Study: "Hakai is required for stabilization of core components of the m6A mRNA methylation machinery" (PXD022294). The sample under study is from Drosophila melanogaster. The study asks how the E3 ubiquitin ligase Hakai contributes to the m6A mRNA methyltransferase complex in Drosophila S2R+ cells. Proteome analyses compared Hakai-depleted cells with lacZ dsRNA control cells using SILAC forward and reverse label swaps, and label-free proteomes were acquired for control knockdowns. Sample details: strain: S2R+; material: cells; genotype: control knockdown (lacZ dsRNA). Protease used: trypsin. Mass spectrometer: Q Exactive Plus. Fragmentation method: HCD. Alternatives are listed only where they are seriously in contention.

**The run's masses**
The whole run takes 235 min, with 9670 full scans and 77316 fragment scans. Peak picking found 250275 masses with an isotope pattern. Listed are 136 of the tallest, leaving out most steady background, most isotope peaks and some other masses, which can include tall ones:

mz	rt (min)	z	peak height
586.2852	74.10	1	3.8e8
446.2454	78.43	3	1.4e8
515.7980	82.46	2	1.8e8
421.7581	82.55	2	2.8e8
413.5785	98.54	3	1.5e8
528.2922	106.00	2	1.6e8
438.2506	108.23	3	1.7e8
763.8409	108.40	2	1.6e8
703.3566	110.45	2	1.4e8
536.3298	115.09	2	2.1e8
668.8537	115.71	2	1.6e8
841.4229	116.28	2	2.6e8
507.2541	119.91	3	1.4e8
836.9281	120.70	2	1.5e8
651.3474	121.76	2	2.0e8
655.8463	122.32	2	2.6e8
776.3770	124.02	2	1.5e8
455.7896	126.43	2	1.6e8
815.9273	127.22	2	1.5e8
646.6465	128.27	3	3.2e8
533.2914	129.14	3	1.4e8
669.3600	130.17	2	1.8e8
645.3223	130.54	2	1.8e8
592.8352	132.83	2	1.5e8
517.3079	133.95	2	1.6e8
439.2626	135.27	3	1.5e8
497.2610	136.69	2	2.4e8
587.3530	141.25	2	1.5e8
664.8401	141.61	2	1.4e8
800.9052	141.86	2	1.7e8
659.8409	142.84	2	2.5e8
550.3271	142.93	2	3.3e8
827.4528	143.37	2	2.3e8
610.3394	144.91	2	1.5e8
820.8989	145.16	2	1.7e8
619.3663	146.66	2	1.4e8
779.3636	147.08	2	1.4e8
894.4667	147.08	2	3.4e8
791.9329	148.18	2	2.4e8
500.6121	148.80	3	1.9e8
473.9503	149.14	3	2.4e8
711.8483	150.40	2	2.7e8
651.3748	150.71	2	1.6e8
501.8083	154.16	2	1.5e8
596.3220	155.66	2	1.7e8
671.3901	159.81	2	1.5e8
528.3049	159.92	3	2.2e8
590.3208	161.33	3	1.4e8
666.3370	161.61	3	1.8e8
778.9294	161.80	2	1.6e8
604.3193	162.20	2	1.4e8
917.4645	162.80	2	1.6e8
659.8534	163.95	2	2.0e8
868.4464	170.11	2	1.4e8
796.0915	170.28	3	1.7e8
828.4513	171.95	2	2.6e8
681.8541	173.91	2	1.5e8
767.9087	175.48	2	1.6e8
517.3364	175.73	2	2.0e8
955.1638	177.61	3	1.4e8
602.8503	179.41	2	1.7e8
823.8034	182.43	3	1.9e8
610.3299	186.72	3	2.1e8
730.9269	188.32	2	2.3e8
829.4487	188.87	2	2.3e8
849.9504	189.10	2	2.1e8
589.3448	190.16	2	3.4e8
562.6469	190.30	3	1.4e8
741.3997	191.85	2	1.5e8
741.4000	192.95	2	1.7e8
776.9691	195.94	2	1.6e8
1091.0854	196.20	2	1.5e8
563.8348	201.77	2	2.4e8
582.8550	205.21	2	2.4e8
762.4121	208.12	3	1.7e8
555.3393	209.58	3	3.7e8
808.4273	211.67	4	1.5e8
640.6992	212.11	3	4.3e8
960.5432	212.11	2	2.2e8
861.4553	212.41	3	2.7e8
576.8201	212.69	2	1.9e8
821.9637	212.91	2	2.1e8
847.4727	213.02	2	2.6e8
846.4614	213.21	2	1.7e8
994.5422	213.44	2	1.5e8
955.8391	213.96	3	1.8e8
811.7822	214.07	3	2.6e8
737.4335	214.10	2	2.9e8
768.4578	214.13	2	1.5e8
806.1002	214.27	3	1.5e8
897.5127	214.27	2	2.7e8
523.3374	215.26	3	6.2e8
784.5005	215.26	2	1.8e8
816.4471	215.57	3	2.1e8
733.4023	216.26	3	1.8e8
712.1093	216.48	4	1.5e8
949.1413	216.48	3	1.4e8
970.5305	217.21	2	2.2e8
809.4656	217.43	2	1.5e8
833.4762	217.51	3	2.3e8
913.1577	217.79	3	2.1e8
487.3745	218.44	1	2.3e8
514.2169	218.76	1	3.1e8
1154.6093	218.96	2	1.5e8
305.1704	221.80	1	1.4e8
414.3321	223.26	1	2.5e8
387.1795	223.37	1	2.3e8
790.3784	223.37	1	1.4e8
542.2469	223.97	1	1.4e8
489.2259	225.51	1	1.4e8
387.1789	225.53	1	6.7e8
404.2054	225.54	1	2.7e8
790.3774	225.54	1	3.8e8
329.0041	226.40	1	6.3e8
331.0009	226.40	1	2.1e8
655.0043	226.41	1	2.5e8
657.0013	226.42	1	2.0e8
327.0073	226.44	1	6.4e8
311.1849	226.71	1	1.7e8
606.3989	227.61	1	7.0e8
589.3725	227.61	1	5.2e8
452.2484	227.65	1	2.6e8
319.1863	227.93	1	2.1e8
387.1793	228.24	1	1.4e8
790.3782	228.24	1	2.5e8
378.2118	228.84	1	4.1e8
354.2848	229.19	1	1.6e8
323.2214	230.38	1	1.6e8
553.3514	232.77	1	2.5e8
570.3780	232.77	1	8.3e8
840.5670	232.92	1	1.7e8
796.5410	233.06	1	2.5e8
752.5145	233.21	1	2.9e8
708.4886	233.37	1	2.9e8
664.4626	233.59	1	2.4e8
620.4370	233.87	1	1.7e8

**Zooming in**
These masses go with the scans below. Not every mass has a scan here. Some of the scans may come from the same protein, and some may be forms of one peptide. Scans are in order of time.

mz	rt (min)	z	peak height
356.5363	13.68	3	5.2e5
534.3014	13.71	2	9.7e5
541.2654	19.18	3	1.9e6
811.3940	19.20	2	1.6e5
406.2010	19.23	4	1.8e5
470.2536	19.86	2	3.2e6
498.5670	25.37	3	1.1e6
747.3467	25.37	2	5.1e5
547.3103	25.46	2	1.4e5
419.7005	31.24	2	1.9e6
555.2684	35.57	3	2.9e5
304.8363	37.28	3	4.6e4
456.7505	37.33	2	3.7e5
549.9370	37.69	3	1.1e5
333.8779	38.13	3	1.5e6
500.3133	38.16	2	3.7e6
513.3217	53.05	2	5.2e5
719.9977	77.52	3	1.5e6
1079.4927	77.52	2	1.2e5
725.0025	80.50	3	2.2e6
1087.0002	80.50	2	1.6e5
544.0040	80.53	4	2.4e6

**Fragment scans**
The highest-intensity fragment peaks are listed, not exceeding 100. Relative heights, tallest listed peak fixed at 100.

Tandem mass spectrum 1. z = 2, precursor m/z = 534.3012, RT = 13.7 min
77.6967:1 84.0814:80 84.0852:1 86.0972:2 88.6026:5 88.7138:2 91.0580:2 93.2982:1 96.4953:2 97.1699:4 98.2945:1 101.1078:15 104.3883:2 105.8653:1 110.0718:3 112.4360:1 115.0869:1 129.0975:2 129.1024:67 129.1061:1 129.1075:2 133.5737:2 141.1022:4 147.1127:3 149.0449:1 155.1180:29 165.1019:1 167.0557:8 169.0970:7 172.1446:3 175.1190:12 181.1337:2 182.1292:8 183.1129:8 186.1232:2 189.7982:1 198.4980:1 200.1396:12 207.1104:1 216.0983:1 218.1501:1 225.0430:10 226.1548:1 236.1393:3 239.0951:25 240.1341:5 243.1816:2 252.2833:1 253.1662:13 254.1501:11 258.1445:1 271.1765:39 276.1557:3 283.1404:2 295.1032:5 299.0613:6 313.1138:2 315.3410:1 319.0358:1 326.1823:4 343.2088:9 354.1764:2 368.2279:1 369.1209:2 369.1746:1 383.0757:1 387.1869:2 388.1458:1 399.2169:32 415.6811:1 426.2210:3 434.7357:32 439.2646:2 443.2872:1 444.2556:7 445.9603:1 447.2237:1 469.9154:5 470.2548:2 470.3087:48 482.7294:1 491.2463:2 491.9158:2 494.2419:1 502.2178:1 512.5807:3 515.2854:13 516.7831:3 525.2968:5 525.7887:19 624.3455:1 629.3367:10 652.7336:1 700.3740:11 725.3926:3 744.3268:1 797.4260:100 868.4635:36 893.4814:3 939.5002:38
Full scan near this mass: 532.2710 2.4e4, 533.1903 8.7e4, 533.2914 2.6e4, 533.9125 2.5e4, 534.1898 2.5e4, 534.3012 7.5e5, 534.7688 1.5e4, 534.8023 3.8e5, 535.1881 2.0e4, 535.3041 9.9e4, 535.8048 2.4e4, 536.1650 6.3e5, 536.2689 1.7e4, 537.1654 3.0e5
Peak identities:
y8 797.4260
immonium K-NH3 84.0814
b3 271.1765
y10 939.5002
y9 868.4635
y9²⁺ 434.7357
y8²⁺ 399.2169
precursor-NH3²⁺ 525.7887
a1 101.1078
b3-H2O 253.1662
b2 200.1396
y1 175.1190
b3-NH3 254.1501
y7 700.3740
y6 629.3367
y3 343.2088
b2-NH3 183.1129
b2-H2O 182.1292
AP internal 169.0970
y4 444.2556
precursor-H2O²⁺ 525.2968
AAP internal 240.1341
y3-NH3 326.1823
AP-CO internal 141.1022
a2 172.1446
b8 725.3926
b10 893.4814
y9-NH3²⁺ 426.2210
a3 243.1816
PAN internal 283.1404
APAN internal 354.1764
b5 439.2646
y10²⁺ 470.2548
b7 624.3455
b4 368.2279
Hits:
  KAAPANATPAR, 99%

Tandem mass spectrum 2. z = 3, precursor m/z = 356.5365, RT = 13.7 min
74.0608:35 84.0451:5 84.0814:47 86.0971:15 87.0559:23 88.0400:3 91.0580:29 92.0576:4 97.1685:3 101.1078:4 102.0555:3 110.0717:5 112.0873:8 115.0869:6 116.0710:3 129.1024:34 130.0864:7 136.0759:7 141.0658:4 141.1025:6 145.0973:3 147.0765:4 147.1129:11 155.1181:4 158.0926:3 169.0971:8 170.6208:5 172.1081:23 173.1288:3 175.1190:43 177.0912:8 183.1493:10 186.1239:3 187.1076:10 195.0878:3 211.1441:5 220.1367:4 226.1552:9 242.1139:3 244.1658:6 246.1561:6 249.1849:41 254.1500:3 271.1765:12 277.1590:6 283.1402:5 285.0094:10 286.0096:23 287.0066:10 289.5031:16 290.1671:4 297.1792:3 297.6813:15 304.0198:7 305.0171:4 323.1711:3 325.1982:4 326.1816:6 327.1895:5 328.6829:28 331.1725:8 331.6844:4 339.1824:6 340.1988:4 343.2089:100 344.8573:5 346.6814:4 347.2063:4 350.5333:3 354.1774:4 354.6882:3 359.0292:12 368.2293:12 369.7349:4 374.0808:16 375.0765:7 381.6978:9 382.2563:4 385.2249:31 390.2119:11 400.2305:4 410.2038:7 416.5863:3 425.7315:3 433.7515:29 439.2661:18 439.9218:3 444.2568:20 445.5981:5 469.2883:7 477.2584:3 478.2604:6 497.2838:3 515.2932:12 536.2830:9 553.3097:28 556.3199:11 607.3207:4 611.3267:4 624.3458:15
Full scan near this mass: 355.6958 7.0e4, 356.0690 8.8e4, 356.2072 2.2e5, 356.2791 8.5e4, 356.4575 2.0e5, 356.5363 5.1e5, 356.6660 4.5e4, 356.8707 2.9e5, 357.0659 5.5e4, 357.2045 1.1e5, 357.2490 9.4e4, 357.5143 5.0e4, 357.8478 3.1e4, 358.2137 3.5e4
The same neutral mass as scan 1, at another charge and at about the same time. Shared peaks include that scan's b3, b4, b5, b7, y1, y3 and y4.
Peak identities:
y3 343.2089
immonium K-NH3 84.0814
y1 175.1190
immonium T 74.0608
b6 553.3097
y3²⁺ 172.1081
immonium N 87.0559
y4 444.2568
b5 439.2661
b7 624.3458
b3 271.1765
b4 368.2293
y5 515.2932
y8-H2O²⁺ 390.2119
b6-NH3 536.2830
immonium R-NH3 112.0873
y2 246.1561
y3-NH3 326.1816
b6²⁺ 277.1590
PAN internal 283.1402
b5²⁺ 220.1367
y6-H2O 611.3267
b7-NH3 607.3207
APAN internal 354.1774
a1 101.1078
y3-H2O 325.1982
precursor-H2O³⁺ 350.5333
b8-NH3²⁺ 354.6882
b3-NH3 254.1500
y1-NH3 158.0926
y5-H2O 497.2838
y9-H2O²⁺ 425.7315
Hits:
  KAAPANATPAR, 99%

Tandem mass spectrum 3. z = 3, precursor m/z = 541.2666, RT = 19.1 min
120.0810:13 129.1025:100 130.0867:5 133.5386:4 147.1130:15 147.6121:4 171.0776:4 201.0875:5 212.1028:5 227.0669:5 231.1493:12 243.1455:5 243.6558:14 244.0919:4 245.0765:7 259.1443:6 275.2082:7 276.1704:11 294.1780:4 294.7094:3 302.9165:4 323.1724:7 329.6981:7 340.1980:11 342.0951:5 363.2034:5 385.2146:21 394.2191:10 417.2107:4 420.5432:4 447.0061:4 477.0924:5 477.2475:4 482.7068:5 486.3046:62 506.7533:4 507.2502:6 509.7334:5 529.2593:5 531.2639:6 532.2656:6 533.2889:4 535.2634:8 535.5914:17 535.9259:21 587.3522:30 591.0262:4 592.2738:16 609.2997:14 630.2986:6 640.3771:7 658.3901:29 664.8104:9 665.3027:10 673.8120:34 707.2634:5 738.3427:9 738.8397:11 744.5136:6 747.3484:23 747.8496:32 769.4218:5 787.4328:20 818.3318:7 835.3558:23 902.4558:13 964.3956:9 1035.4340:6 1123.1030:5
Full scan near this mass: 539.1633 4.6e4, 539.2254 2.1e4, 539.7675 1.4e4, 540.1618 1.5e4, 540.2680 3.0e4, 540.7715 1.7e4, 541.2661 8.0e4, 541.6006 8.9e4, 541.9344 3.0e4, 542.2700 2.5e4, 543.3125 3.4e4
Peak identities:
y1-H2O 129.1025
y4 486.3046
y13²⁺ 673.8120
y14²⁺+i 747.8496
y5 587.3522
y6 658.3901
b8 835.3558
y14²⁺ 747.3484
y7-H2O²⁺ 385.2146
precursor-NH3³⁺+i 535.9259
y7 787.4328
precursor-NH3³⁺ 535.5914
b6 592.2738
y1 147.1130
y4²⁺ 243.6558
immonium F 120.0810
y8 902.4558
y14-NH3²⁺ 738.8397
PNK internal 340.1980
b2 276.1704
y7²⁺ 394.2191
y13-NH3²⁺ 665.3027
y13-H2O²⁺ 664.8104
b14²⁺ 738.3427
b9 964.3956
precursor-H2O³⁺ 535.2634
DE internal 245.0765
y6-H2O 640.3771
y6²⁺ 329.6981
y2 275.2082
b8-NH3 818.3318
b2-NH3 259.1443
y9-NH3²⁺ 507.2502
y12²⁺ 630.2986
b10 1035.4340
PN internal 212.1028
NK internal 243.1455
b3 363.2034
y7-H2O 769.4218
b9²⁺ 482.7068
DE-H2O internal 227.0669
EA internal 201.0875
y1-NH3 130.0867
y9-H2O²⁺ 506.7533
b5 477.2475
y5²⁺ 294.1780
DQ internal 244.0919
Hits:
  KFSGGDQDEATPNKK, 99%

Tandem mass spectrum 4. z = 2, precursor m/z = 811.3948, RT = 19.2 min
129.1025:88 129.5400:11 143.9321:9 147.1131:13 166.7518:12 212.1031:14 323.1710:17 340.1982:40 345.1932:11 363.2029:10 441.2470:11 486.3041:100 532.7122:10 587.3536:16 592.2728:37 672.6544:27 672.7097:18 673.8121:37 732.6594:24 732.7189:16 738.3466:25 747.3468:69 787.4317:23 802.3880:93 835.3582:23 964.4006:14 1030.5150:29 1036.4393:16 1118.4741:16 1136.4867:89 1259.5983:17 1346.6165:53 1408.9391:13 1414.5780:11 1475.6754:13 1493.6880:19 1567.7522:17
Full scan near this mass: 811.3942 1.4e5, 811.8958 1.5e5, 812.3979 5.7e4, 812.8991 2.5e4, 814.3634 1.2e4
Same neutral mass as scan 3, at another charge and at about the same time. Recurring here: that scan's b9, b14²⁺, y1, y4, y5, y7, y13²⁺ and y14²⁺.
Peak identities:
y4 486.3041
precursor-H2O²⁺ 802.3880
b11 1136.4867
y1-H2O 129.1025
y14²⁺ 747.3468
y13 1346.6165
PNK internal 340.1982
b6 592.2728
y13²⁺ 673.8121
y9 1030.5150
b14²⁺ 738.3466
b8 835.3582
y7 787.4317
y14 1493.6880
y12 1259.5983
b11-H2O 1118.4741
y5 587.3536
PN internal 212.1031
b9 964.4006
b14 1475.6754
y1 147.1131
b3-H2O 345.1932
TPNK internal 441.2470
b3 363.2029
Hits:
  KFSGGDQDEATPNKK, 99%

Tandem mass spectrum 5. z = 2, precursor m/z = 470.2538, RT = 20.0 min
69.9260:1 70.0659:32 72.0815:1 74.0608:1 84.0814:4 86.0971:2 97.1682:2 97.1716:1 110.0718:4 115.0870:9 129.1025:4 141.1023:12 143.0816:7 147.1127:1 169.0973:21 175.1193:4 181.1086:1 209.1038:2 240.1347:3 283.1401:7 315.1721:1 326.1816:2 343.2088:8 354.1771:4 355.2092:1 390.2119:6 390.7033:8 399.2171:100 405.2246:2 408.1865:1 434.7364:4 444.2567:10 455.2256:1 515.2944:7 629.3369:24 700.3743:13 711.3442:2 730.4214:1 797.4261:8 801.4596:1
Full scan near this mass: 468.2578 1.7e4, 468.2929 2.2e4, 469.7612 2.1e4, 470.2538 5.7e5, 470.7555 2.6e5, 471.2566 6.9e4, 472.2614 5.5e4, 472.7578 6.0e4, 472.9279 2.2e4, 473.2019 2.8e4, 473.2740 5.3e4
Compared with scan 2, this peptide measures about 128.09 Da lighter. Recurring here: that scan's y1, y3, y4 and y5. Shifted by that mass: that scan's b3 to 143.0816 (b2 here), b4 to 240.1347 (b3 here).
Peak identities:
y8²⁺ 399.2171
immonium P 70.0659
y6 629.3369
AP internal 169.0973
y7 700.3743
AP-CO internal 141.1023
y4 444.2567
a2 115.0870
y8-NH3²⁺ 390.7033
y8 797.4261
y3 343.2088
y5 515.2944
b2 143.0816
PAN internal 283.1401
y8-H2O²⁺ 390.2119
y1 175.1193
y9²⁺ 434.7364
APAN internal 354.1771
b3 240.1347
y3-NH3 326.1816
PANAT internal 455.2256
immonium T 74.0608
b5-NH3 408.1865
y6²⁺ 315.1721
Hits:
  AAPANATPAR, 99%

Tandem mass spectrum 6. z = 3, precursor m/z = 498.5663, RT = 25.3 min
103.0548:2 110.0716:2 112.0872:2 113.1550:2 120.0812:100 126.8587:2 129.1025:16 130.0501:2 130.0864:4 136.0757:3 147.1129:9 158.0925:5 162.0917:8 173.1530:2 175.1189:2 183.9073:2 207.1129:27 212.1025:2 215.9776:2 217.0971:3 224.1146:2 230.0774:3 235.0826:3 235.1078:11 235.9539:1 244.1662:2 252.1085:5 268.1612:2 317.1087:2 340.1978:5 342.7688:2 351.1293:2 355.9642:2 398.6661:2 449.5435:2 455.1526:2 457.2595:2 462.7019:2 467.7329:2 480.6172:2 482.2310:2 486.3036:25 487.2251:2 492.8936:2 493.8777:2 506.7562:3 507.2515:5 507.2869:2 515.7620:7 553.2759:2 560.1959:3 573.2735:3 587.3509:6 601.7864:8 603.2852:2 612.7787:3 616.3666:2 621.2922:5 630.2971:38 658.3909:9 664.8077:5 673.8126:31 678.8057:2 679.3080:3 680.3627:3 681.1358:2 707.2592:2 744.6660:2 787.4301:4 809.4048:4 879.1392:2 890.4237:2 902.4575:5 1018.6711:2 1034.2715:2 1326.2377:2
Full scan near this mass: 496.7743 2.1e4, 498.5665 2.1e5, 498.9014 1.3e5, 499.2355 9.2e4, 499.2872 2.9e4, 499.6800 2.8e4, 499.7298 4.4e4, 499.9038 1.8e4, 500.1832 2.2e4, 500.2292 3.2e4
Relative to scan 4, this peptide measures about 128.10 Da lighter. Shared peaks include scan 4's y1, y4, y5, y7 and y13²⁺. Moved by the same mass: scan 4's b3 to 235.1078 (b2 here), b8 to 707.2592 (b7 here).
Peak identities:
immonium F 120.0812
y12²⁺ 630.2971
y13²⁺ 673.8126
a2 207.1129
y4 486.3036
y1-H2O 129.1025
b2 235.1078
y1 147.1129
y6 658.3909
y11²⁺ 601.7864
y9²⁺ 515.7620
y5 587.3509
y13-H2O²⁺ 664.8077
y8 902.4575
y9-NH3²⁺ 507.2515
y12-H2O²⁺ 621.2922
PNK internal 340.1978
y1-NH3 130.0864
y7 787.4301
y9-H2O²⁺ 506.7562
GGD internal 230.0774
b2-H2O 217.0971
y10²⁺ 573.2735
PN internal 212.1025
SGGD internal 317.1087
b7 707.2592
y13³⁺ 449.5435
precursor-NH3³⁺ 492.8936
Hits:
  FSGGDQDEATPNKK, 99%

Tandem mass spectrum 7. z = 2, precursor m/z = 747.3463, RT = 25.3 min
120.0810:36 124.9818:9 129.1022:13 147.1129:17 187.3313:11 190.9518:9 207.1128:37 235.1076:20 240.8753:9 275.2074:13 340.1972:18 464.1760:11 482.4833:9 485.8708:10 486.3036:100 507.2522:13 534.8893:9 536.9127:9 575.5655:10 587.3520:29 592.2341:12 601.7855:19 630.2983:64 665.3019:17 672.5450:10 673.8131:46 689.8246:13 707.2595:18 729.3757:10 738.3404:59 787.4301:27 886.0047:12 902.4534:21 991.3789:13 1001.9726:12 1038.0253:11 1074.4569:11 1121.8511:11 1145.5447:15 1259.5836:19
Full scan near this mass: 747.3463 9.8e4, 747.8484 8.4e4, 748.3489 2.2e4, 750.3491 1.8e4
Same neutral mass as scan 6, at another charge and at about the same time. Shared peaks include scan 6's y1, y4, y5, y7, y8, y11²⁺, y12²⁺ and y13²⁺.
Peak identities:
y4 486.3036
y12²⁺ 630.2983
precursor-H2O²⁺ 738.3404
y13²⁺ 673.8131
a2 207.1128
immonium F 120.0810
y5 587.3520
y7 787.4301
y8 902.4534
b2 235.1076
y12 1259.5836
y11²⁺ 601.7855
b7 707.2595
PNK internal 340.1972
y1 147.1129
y10 1145.5447
y1-H2O 129.1022
y2 275.2074
y9-NH3²⁺ 507.2522
b6 592.2341
b5 464.1760
Hits:
  FSGGDQDEATPNKK, 99%

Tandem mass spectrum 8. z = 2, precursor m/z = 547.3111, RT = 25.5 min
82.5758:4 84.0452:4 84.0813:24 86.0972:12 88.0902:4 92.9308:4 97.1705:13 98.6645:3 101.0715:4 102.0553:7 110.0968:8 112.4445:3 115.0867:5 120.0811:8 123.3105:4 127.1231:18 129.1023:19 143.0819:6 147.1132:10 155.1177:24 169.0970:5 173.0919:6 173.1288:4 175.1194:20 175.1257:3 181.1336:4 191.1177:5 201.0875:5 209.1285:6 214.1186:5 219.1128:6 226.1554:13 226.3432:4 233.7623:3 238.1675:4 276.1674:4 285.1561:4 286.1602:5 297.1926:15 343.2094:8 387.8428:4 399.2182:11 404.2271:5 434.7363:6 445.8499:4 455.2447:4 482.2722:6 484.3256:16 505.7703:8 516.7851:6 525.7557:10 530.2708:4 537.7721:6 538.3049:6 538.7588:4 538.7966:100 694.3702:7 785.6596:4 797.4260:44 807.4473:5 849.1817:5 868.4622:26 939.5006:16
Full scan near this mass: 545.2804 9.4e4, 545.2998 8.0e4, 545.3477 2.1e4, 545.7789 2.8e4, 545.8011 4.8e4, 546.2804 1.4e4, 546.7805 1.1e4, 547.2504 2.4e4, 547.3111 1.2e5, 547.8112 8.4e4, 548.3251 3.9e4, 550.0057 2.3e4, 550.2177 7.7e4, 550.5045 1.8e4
Relative to scan 1, this peptide measures about 26.02 Da heavier. Recurring here: that scan's y1, y3, y8, y8²⁺, y9, y9²⁺ and y10. Moved by the same mass: that scan's b2 to 226.1554, b3 to 297.1926.
Peak identities:
precursor-NH3²⁺ 538.7966
y8 797.4260
y9 868.4622
immonium K-NH3 84.0813
b1 155.1177
y1 175.1194
a1 127.1231
y10 939.5006
b3 297.1926
b2 226.1554
y8²⁺ 399.2182
y3 343.2094
y9²⁺ 434.7363
AA internal 143.0819
AT internal 173.0919
b2-NH3 209.1285
precursor-H2O²⁺ 538.3049
AP internal 169.0970
AA-CO internal 115.0867
Hits:
  [+26.0157]-KAAPANATPAR, 85%

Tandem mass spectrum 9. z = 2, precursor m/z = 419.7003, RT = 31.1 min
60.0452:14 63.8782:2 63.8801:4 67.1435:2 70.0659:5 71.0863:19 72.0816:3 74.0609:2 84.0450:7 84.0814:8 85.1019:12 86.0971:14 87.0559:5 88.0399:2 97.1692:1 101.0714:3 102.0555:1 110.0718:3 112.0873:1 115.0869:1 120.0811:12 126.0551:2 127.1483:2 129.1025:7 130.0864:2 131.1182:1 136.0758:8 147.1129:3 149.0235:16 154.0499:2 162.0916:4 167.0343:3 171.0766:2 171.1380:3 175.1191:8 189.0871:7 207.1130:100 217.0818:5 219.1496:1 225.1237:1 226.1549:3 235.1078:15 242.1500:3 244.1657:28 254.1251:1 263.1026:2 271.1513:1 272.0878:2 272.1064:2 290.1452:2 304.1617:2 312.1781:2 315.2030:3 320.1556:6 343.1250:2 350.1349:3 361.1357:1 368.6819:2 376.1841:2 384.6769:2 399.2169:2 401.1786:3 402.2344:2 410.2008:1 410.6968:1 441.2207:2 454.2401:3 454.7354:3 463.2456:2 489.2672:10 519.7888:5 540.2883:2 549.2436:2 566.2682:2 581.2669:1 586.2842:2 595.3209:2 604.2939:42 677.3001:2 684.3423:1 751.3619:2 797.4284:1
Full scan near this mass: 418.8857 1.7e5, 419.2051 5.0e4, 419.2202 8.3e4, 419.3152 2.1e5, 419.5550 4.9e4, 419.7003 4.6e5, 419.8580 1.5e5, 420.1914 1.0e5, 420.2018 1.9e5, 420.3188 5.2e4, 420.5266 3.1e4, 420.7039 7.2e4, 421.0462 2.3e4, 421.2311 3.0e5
Peak identities:
a2 207.1130
y6 604.2939
y2 244.1657
b2 235.1078
a1 60.0452
immonium F 120.0811
y5 489.2672
immonium K-NH3 84.0814
y1-H2O 129.1025
immonium P 70.0659
y1 147.1129
y2-H2O 226.1549
y3 315.2030
b3 350.1349
y6-H2O 586.2842
immonium D 88.0399
y7²⁺ 376.1841
FD internal 263.1026
y4 402.2344
y1-NH3 130.0864
y7 751.3619
precursor-H2O²⁺ 410.6968
DSSA internal 361.1357
Hits:
  SFDSSAPK, 99%

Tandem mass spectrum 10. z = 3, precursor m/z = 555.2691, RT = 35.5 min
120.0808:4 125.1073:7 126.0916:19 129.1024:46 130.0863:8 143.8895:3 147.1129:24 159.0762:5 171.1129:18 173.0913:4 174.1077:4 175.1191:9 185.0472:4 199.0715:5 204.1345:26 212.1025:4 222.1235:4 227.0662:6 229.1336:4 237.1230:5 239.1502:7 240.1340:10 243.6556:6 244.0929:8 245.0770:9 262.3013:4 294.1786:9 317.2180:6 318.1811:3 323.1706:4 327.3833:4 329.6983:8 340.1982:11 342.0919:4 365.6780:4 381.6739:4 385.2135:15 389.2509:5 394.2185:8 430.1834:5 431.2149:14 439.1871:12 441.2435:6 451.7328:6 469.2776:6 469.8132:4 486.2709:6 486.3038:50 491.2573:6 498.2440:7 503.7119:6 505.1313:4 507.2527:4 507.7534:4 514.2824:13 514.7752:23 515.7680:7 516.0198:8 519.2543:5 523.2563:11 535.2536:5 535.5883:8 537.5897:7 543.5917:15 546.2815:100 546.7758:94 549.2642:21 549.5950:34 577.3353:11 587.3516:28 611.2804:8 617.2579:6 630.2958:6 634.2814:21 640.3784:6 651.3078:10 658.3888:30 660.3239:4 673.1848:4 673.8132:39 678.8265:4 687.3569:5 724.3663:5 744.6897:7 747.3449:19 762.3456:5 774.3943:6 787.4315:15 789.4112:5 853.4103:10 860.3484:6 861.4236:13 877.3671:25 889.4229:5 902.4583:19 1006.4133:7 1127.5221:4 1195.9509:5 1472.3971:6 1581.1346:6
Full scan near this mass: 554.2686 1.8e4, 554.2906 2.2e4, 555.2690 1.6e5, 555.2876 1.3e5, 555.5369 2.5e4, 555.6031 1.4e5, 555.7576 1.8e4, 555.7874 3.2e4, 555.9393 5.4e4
Compared with scan 3, this peptide measures about 42.01 Da heavier. The peaks in common include scan 3's y6, y6²⁺, y7, y7²⁺, y8, y12²⁺, y13²⁺ and y14²⁺. Moved by the same mass: that scan's b2 to 318.1811, b5 to 519.2543, b6 to 634.2814, b8 to 877.3671, b9 to 1006.4133.
Peak identities:
y4 486.3038
y1-H2O 129.1024
y13²⁺ 673.8132
precursor-NH3³⁺ 549.5950
y6 658.3888
y5 587.3516
b8 877.3671
y1 147.1129
b6 634.2814
precursor-H2O³⁺ 549.2642
y8 902.4583
y14²⁺ 747.3449
b1 171.1129
y7 787.4315
y7-H2O²⁺ 385.2135
b8²⁺ 439.1871
PNK internal 340.1982
y5²⁺ 294.1786
DE internal 245.0770
DQ internal 244.0929
y1-NH3 130.0863
y6²⁺ 329.6983
y7²⁺ 394.2185
b9 1006.4133
y8²⁺ 451.7328
y12²⁺ 630.2958
b6-NH3 617.2579
y4²⁺ 243.6556
y6-H2O 640.3784
y4-NH3 469.2776
b9²⁺ 503.7119
DE-H2O internal 227.0662
b8-NH3 860.3484
TPNK internal 441.2435
b8-H2O²⁺ 430.1834
b7 762.3456
y3 389.2509
b5 519.2543
AT internal 173.0913
y9-NH3²⁺+i 507.7534
immonium F 120.0808
b7²⁺ 381.6739
y9-NH3²⁺ 507.2527
PN internal 212.1025
b2 318.1811
Hits:
  [+42.0106]-KFSGGDQDEATPNKK, 90%

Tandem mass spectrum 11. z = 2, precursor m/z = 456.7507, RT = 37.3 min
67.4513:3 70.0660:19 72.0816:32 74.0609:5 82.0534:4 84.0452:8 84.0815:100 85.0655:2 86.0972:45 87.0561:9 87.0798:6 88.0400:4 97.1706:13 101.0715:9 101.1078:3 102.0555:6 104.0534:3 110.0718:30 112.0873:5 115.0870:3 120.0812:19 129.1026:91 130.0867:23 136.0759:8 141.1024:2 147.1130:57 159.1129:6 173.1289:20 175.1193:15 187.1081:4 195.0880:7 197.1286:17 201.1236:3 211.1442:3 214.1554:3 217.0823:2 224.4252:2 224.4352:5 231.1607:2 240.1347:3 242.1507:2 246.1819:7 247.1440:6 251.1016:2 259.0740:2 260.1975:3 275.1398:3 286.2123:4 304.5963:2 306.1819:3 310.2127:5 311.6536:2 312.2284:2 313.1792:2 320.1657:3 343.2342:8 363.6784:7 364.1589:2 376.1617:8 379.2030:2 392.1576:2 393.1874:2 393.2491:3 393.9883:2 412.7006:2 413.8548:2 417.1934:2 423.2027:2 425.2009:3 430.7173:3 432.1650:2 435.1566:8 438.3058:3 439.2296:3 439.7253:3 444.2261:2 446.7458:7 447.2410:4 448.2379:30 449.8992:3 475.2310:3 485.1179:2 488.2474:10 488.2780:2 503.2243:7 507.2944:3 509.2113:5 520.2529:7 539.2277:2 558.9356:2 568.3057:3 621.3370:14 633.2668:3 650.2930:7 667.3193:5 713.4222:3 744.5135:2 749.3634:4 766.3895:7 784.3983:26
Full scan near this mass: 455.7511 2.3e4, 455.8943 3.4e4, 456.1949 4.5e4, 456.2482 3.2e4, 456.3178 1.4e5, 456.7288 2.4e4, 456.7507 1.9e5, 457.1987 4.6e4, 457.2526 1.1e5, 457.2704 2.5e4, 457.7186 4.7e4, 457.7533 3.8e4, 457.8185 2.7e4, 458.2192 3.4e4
Peak identities:
immonium K-NH3 84.0815
y1-H2O 129.1026
y1 147.1130
immonium V 72.0816
precursor-NH3²⁺ 448.2379
y6 784.3983
y1-NH3 130.0867
immonium F 120.0812
y5 621.3370
immonium N 87.0561
immonium Y 136.0759
NNF internal 376.1617
b4 520.2529
y2 246.1819
b5-NH3 650.2930
b4-NH3 503.2243
b6 766.3895
b5 667.3193
b6-NH3 749.3634
a1 101.1078
y3 393.2491
y4 507.2944
NNFV internal 475.2310
b2-NH3 275.1398
YNNF internal 539.2277
YNN internal 392.1576
Hits:
  KYNNFVK, 99%

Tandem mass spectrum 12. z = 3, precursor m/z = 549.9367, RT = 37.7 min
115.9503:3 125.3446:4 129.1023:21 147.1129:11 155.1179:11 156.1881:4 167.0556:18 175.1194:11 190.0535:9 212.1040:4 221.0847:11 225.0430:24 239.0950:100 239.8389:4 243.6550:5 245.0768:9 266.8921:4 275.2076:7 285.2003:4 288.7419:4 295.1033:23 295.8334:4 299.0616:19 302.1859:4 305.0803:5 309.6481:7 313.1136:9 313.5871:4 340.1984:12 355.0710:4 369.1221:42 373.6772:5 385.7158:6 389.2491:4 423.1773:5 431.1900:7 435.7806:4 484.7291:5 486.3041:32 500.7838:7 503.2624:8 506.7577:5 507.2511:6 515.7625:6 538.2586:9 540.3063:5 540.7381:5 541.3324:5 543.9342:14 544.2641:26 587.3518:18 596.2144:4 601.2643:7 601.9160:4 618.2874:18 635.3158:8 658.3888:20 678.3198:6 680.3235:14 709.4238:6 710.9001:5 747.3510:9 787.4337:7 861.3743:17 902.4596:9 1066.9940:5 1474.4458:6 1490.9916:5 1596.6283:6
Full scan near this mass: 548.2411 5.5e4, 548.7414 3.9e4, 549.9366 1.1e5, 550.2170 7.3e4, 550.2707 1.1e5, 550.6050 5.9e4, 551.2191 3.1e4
Relative to scan 3, this peptide measures about 26.01 Da heavier. Shared peaks include scan 3's y2, y4, y4²⁺, y5, y6, y7, y8 and y14²⁺. Moved by the same mass: that scan's b2 to 302.1859, b5 to 503.2624, b6 to 618.2874, b8 to 861.3743.
Peak identities:
y4 486.3041
precursor-NH3³⁺ 544.2641
y1-H2O 129.1023
y6 658.3888
b6 618.2874
y5 587.3518
b8 861.3743
precursor-H2O³⁺ 543.9342
PNK internal 340.1984
y1 147.1129
b1 155.1179
y8 902.4596
y14²⁺ 747.3510
b5 503.2624
b6²⁺ 309.6481
b8²⁺ 431.1900
y2 275.2076
b6-NH3 601.2643
y7 787.4337
y9²⁺ 515.7625
y9-NH3²⁺ 507.2511
y4²⁺ 243.6550
b7²⁺ 373.6772
y9-H2O²⁺ 506.7577
b2 302.1859
y3 389.2491
Hits:
  [+26.0157]-KFSGGDQDEATPNKK, 90%

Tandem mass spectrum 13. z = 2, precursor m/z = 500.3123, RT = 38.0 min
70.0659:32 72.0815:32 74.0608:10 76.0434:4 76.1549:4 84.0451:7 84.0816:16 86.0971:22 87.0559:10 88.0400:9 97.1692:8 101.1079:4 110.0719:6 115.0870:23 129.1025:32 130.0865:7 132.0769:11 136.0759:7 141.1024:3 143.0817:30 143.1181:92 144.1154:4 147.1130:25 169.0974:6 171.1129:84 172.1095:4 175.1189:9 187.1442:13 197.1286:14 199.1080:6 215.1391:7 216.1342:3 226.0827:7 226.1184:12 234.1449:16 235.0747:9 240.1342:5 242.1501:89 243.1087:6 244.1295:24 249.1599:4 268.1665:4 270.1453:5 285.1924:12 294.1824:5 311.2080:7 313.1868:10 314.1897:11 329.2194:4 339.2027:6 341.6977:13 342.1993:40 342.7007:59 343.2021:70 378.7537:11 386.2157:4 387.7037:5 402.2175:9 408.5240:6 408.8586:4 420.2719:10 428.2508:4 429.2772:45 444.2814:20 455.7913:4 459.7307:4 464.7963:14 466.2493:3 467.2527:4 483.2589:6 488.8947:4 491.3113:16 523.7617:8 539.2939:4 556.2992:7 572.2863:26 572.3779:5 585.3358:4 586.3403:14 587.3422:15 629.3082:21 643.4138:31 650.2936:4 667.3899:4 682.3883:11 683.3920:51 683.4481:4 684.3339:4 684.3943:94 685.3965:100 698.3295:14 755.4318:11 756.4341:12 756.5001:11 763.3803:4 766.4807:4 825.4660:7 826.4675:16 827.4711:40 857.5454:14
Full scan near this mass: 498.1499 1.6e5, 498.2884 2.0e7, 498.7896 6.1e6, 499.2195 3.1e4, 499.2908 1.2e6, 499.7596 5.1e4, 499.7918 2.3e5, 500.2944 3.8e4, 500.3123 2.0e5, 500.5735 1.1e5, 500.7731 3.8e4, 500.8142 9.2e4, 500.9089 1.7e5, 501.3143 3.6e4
Peak identities:
y8²⁺ 429.2772
y1-H2O 129.1025
immonium P 70.0659
y6 643.4138
b2 143.0817
y1 147.1130
b3 244.1295
a2 115.0870
immonium L/I 86.0971
y4 444.2814
immonium K-NH3 84.0816
precursor-H2O²⁺ 491.3113
y2 234.1449
y8 857.5454
y9²⁺ 464.7963
b3-H2O 226.1184
y7 756.5001
y7²⁺ 378.7537
immonium T 74.0608
y8-H2O²⁺ 420.2719
y1-NH3 130.0865
b4-H2O 339.2027
y5 572.3779
immonium K 101.1079
b5 428.2508
y3-H2O 329.2194
y9-H2O²⁺ 455.7913
b8 766.4807
a3 216.1342
Hits:
  AATLAKPISK, 99%

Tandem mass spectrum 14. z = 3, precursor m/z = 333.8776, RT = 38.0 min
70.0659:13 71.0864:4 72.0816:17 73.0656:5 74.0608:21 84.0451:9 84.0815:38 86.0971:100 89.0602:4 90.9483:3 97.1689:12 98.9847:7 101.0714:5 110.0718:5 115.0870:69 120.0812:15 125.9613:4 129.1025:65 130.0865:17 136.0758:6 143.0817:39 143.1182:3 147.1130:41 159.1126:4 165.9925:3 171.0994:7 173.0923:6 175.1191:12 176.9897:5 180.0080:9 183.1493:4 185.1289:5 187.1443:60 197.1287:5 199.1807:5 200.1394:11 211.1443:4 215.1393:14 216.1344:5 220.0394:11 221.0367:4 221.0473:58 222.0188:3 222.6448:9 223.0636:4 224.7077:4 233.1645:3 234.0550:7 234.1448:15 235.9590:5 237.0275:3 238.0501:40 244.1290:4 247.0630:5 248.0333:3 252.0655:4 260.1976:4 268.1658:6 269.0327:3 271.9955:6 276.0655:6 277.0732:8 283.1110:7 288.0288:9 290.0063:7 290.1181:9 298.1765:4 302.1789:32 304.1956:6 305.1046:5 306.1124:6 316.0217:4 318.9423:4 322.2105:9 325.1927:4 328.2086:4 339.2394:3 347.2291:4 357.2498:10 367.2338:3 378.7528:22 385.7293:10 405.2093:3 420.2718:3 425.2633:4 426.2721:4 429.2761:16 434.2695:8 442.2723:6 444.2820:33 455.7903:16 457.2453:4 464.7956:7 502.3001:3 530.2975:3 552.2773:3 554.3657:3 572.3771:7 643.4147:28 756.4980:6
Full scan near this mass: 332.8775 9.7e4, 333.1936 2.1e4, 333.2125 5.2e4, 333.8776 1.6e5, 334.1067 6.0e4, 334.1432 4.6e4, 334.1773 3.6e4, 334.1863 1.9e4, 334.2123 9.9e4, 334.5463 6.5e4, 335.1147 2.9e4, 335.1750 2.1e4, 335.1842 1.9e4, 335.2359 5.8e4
Same neutral mass as scan 13, in a different charge state and at about the same time. The peaks in common include that scan's y2, y4, y5, y6, y7, y7²⁺, y8²⁺ and y9²⁺.
Peak identities:
immonium L/I 86.0971
a2 115.0870
y1-H2O 129.1025
TL-CO internal 187.1443
y1 147.1130
b2 143.0817
immonium K-NH3 84.0815
y4 444.2820
y6 643.4147
y7²⁺ 378.7528
y1²⁺ 74.0608
y1-NH3 130.0865
y9-H2O²⁺ 455.7903
y8²⁺ 429.2761
y2 234.1448
TL internal 215.1393
immonium P 70.0659
AK internal 200.1394
y4²⁺ 222.6448
y6²⁺ 322.2105
y5 572.3771
y9²⁺ 464.7956
AT internal 173.0923
y7 756.4980
LA internal 185.1289
a3 216.1344
TL-H2O internal 197.1287
PI-CO internal 183.1493
b3 244.1290
y3 347.2291
PI internal 211.1443
y4-H2O 426.2721
PIS internal 298.1765
KPI internal 339.2394
y8-H2O²⁺ 420.2718
y5-H2O 554.3657
Hits:
  AATLAKPISK, 99%

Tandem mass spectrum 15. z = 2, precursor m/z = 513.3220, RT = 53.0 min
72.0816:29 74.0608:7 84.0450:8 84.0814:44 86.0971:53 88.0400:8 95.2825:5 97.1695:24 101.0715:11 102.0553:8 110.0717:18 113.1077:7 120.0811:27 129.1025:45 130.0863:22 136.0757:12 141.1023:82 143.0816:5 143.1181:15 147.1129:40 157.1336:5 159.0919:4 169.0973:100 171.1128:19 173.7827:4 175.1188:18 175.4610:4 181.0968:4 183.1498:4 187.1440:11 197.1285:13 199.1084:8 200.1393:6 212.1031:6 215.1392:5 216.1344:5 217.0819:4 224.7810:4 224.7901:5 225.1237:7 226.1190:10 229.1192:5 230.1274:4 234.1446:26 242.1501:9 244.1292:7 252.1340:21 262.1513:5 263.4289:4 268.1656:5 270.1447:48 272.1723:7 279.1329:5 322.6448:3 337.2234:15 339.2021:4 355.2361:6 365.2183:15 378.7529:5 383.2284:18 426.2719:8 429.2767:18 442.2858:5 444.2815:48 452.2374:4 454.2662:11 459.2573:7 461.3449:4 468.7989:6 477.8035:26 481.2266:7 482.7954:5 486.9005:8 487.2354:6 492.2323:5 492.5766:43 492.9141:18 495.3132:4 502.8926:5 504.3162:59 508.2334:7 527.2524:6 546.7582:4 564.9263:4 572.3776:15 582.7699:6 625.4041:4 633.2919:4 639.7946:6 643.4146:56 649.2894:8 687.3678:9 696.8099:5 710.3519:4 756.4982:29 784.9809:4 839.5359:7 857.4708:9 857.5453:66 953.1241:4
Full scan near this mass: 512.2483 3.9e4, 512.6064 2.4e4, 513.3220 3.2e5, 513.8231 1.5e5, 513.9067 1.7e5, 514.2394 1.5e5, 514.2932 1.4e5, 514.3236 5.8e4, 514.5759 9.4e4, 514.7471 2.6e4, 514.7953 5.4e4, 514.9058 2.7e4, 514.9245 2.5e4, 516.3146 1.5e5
Against scan 14, this peptide measures about 26.02 Da heavier. Shared peaks include that scan's y1, y2, y4, y5, y6, y7, y7²⁺ and y8²⁺. Moved by the same mass: scan 14's b2 to 169.0973, b3 to 270.1447.
Peak identities:
b2 169.0973
a2 141.1023
y8 857.5453
precursor-H2O²⁺ 504.3162
y6 643.4146
immonium L/I 86.0971
b3 270.1447
y4 444.2815
y1-H2O 129.1025
immonium K-NH3 84.0814
y1 147.1129
y7 756.4982
y2 234.1446
y1-NH3 130.0863
b3-H2O 252.1340
b4 383.2284
y8²⁺ 429.2767
y5 572.3776
b4-H2O 365.2183
TL-H2O internal 197.1285
TL-CO internal 187.1440
b5 454.2662
a3 242.1501
y4-H2O 426.2719
immonium T 74.0608
y8-H2O 839.5359
AK internal 200.1393
a4 355.2361
TL internal 215.1392
y7²⁺ 378.7529
y2-H2O 216.1344
y6-H2O 625.4041
Hits:
  [+26.0157]-AATLAKPISK, 65%

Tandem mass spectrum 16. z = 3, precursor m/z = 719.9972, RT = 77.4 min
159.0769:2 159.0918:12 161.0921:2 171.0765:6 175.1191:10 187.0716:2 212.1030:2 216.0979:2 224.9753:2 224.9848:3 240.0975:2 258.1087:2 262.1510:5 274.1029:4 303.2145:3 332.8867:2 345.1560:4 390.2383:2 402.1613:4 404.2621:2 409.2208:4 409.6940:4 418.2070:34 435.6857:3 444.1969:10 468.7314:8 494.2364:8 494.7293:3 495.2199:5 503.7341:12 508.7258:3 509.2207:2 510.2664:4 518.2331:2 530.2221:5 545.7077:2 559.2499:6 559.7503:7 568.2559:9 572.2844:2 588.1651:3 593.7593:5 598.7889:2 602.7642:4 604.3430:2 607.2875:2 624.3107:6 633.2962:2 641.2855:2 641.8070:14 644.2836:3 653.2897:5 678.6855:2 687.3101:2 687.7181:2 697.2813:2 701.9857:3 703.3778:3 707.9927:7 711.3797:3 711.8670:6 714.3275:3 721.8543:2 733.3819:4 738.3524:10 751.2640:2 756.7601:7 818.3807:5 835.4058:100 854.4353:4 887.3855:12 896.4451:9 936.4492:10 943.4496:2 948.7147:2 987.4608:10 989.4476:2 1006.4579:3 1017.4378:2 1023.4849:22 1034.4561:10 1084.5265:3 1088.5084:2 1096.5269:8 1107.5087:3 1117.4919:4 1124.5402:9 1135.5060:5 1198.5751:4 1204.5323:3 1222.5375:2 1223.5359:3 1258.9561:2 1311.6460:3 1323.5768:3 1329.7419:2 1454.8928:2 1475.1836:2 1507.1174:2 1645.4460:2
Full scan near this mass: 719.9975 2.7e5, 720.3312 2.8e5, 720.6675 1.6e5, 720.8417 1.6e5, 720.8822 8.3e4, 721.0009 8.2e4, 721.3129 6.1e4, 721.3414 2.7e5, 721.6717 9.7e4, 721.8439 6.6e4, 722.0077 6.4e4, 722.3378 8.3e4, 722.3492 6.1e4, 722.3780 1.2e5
Peak identities:
y7 835.4058
y7²⁺ 418.2070
y9 1023.4849
b8 887.3855
y9-NH3²⁺ 503.7341
b9 1034.4561
y6 738.3524
y1 175.1191
b8²⁺ 444.1969
y8 936.4492
b10²⁺ 568.2559
y10 1124.5402
y8²⁺ 468.7314
b10-H2O²⁺+i 559.7503
b10-H2O²⁺ 559.2499
y5 624.3107
b5 530.2221
y7-NH3 818.3807
b10 1135.5060
b12-H2O²⁺ 653.2897
y2 262.1510
b4 402.1613
y3 409.2208
y4 510.2664
b11-H2O²⁺ 602.7642
y7-NH3²⁺ 409.6940
b10-H2O 1117.4919
b3 274.1029
b12 1323.5768
b9-H2O²⁺ 508.7258
precursor-NH3³⁺ 714.3275
b11-H2O 1204.5323
y9-NH3 1006.4579
b11+i 1223.5359
b8-NH3²⁺ 435.6857
y10-NH3 1107.5087
b11 1222.5375
y5-NH3 607.2875
b9-NH3²⁺ 509.2207
GE-CO internal 159.0769
b6-NH3 641.2855
EQ-H2O internal 240.0975
GE internal 187.0716
NT internal 216.0979
EQ internal 258.1087
b9-NH3 1017.4378
PN internal 212.1030
Hits:
  SGEQQKNDFTSTPNNTFSR, 99%

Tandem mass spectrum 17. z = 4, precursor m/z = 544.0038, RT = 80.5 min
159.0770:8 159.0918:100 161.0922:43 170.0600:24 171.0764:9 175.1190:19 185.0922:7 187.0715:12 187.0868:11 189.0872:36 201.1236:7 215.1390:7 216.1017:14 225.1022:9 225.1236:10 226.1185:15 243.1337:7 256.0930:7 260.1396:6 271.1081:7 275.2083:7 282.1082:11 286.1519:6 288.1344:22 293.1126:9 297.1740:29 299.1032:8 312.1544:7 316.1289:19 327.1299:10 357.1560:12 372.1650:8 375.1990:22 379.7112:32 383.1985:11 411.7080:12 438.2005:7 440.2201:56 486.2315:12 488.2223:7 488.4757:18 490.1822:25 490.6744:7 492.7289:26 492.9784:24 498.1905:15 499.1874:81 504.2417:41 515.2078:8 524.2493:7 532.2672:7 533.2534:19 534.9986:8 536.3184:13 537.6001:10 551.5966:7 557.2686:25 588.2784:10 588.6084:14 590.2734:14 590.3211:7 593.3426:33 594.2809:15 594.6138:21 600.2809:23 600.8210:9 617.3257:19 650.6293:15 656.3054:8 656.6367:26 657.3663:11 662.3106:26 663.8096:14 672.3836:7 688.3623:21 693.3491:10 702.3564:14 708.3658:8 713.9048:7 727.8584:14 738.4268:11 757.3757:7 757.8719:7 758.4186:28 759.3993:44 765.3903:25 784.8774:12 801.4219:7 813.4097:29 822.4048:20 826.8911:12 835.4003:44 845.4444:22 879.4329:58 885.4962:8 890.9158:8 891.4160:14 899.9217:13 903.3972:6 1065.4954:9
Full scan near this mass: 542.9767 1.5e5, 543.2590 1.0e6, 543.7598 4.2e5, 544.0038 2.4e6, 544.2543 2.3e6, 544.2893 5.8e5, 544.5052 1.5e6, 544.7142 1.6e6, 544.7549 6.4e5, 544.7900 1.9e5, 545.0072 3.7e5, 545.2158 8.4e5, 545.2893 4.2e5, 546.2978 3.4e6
Peak identities:
immonium W 159.0918
y10 879.4329
y10²⁺ 440.2201
y17²⁺ 835.4003
a2 161.0922
b2 189.0872
y6 593.3426
y6²⁺ 297.1740
y19³⁺ 662.3106
y8 765.3903
y17³⁺ 557.2686
y18³⁺ 600.2809
TW internal 288.1344
y9 822.4048
y12²⁺ 533.2534
WE internal 316.1289
y18-NH3²⁺ 891.4160
y14²⁺ 663.8096
y15²⁺ 727.8584
y13²⁺ 590.2734
y5 536.3184
y18²⁺ 899.9217
b3-H2O 357.1560
y16²⁺ 784.8774
GE internal 187.0715
y9²⁺ 411.7080
y17-NH3²⁺ 826.8911
y8²⁺ 383.1985
y12 1065.4954
b2-H2O 171.0764
y18-H2O²⁺ 890.9158
y7 708.3658
GE-CO internal 159.0770
y2 275.2083
y12-H2O²⁺ 524.2493
TW-CO internal 260.1396
Hits:
  STWETNKFNGEGGGDGGGFKK, 99%

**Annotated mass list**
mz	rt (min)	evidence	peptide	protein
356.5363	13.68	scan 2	KAAPANATPAR	Nopp140
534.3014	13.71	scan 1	KAAPANATPAR	Nopp140
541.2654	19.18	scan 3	KFSGGDQDEATPNKK	Nopp140
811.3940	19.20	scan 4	KFSGGDQDEATPNKK	Nopp140
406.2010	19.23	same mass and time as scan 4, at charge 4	KFSGGDQDEATPNKK	Nopp140
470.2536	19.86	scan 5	AAPANATPAR	Nopp140
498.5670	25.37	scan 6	FSGGDQDEATPNKK	Nopp140
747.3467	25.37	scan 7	FSGGDQDEATPNKK	Nopp140
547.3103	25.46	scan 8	[+26.0157]-KAAPANATPAR	Nopp140
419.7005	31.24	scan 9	SFDSSAPK	Nopp140
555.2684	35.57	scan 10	[+42.0106]-KFSGGDQDEATPNKK	Nopp140
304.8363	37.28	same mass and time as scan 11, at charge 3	KYNNFVK	Nopp140
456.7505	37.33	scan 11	KYNNFVK	Nopp140
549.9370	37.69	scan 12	[+26.0157]-KFSGGDQDEATPNKK	Nopp140
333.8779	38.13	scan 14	AATLAKPISK	Nopp140
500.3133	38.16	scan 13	AATLAKPISK	Nopp140
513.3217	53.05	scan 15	[+26.0157]-AATLAKPISK (uncertain)	Nopp140, if the peptide is right
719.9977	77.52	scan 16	SGEQQKNDFTSTPNNTFSR	Nopp140
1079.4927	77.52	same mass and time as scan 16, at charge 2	SGEQQKNDFTSTPNNTFSR	Nopp140
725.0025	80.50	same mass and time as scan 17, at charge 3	STWETNKFNGEGGGDGGGFKK	Nopp140
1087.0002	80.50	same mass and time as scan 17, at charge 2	STWETNKFNGEGGGDGGGFKK	Nopp140
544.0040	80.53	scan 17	STWETNKFNGEGGGDGGGFKK	Nopp140

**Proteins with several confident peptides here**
- Scans 1, 2, 3, 4, 5, 6, 7, 8, 9, 10, 11, 12, 13, 14, 16 and 17: 9 peptides of Nopp140, isoform E (Nopp140, M9PFZ1). These scans cover residues 300-309, 364-374, 558-597, 662-682 and 757-764 of its 773 residues. Scan 15 may belong here too.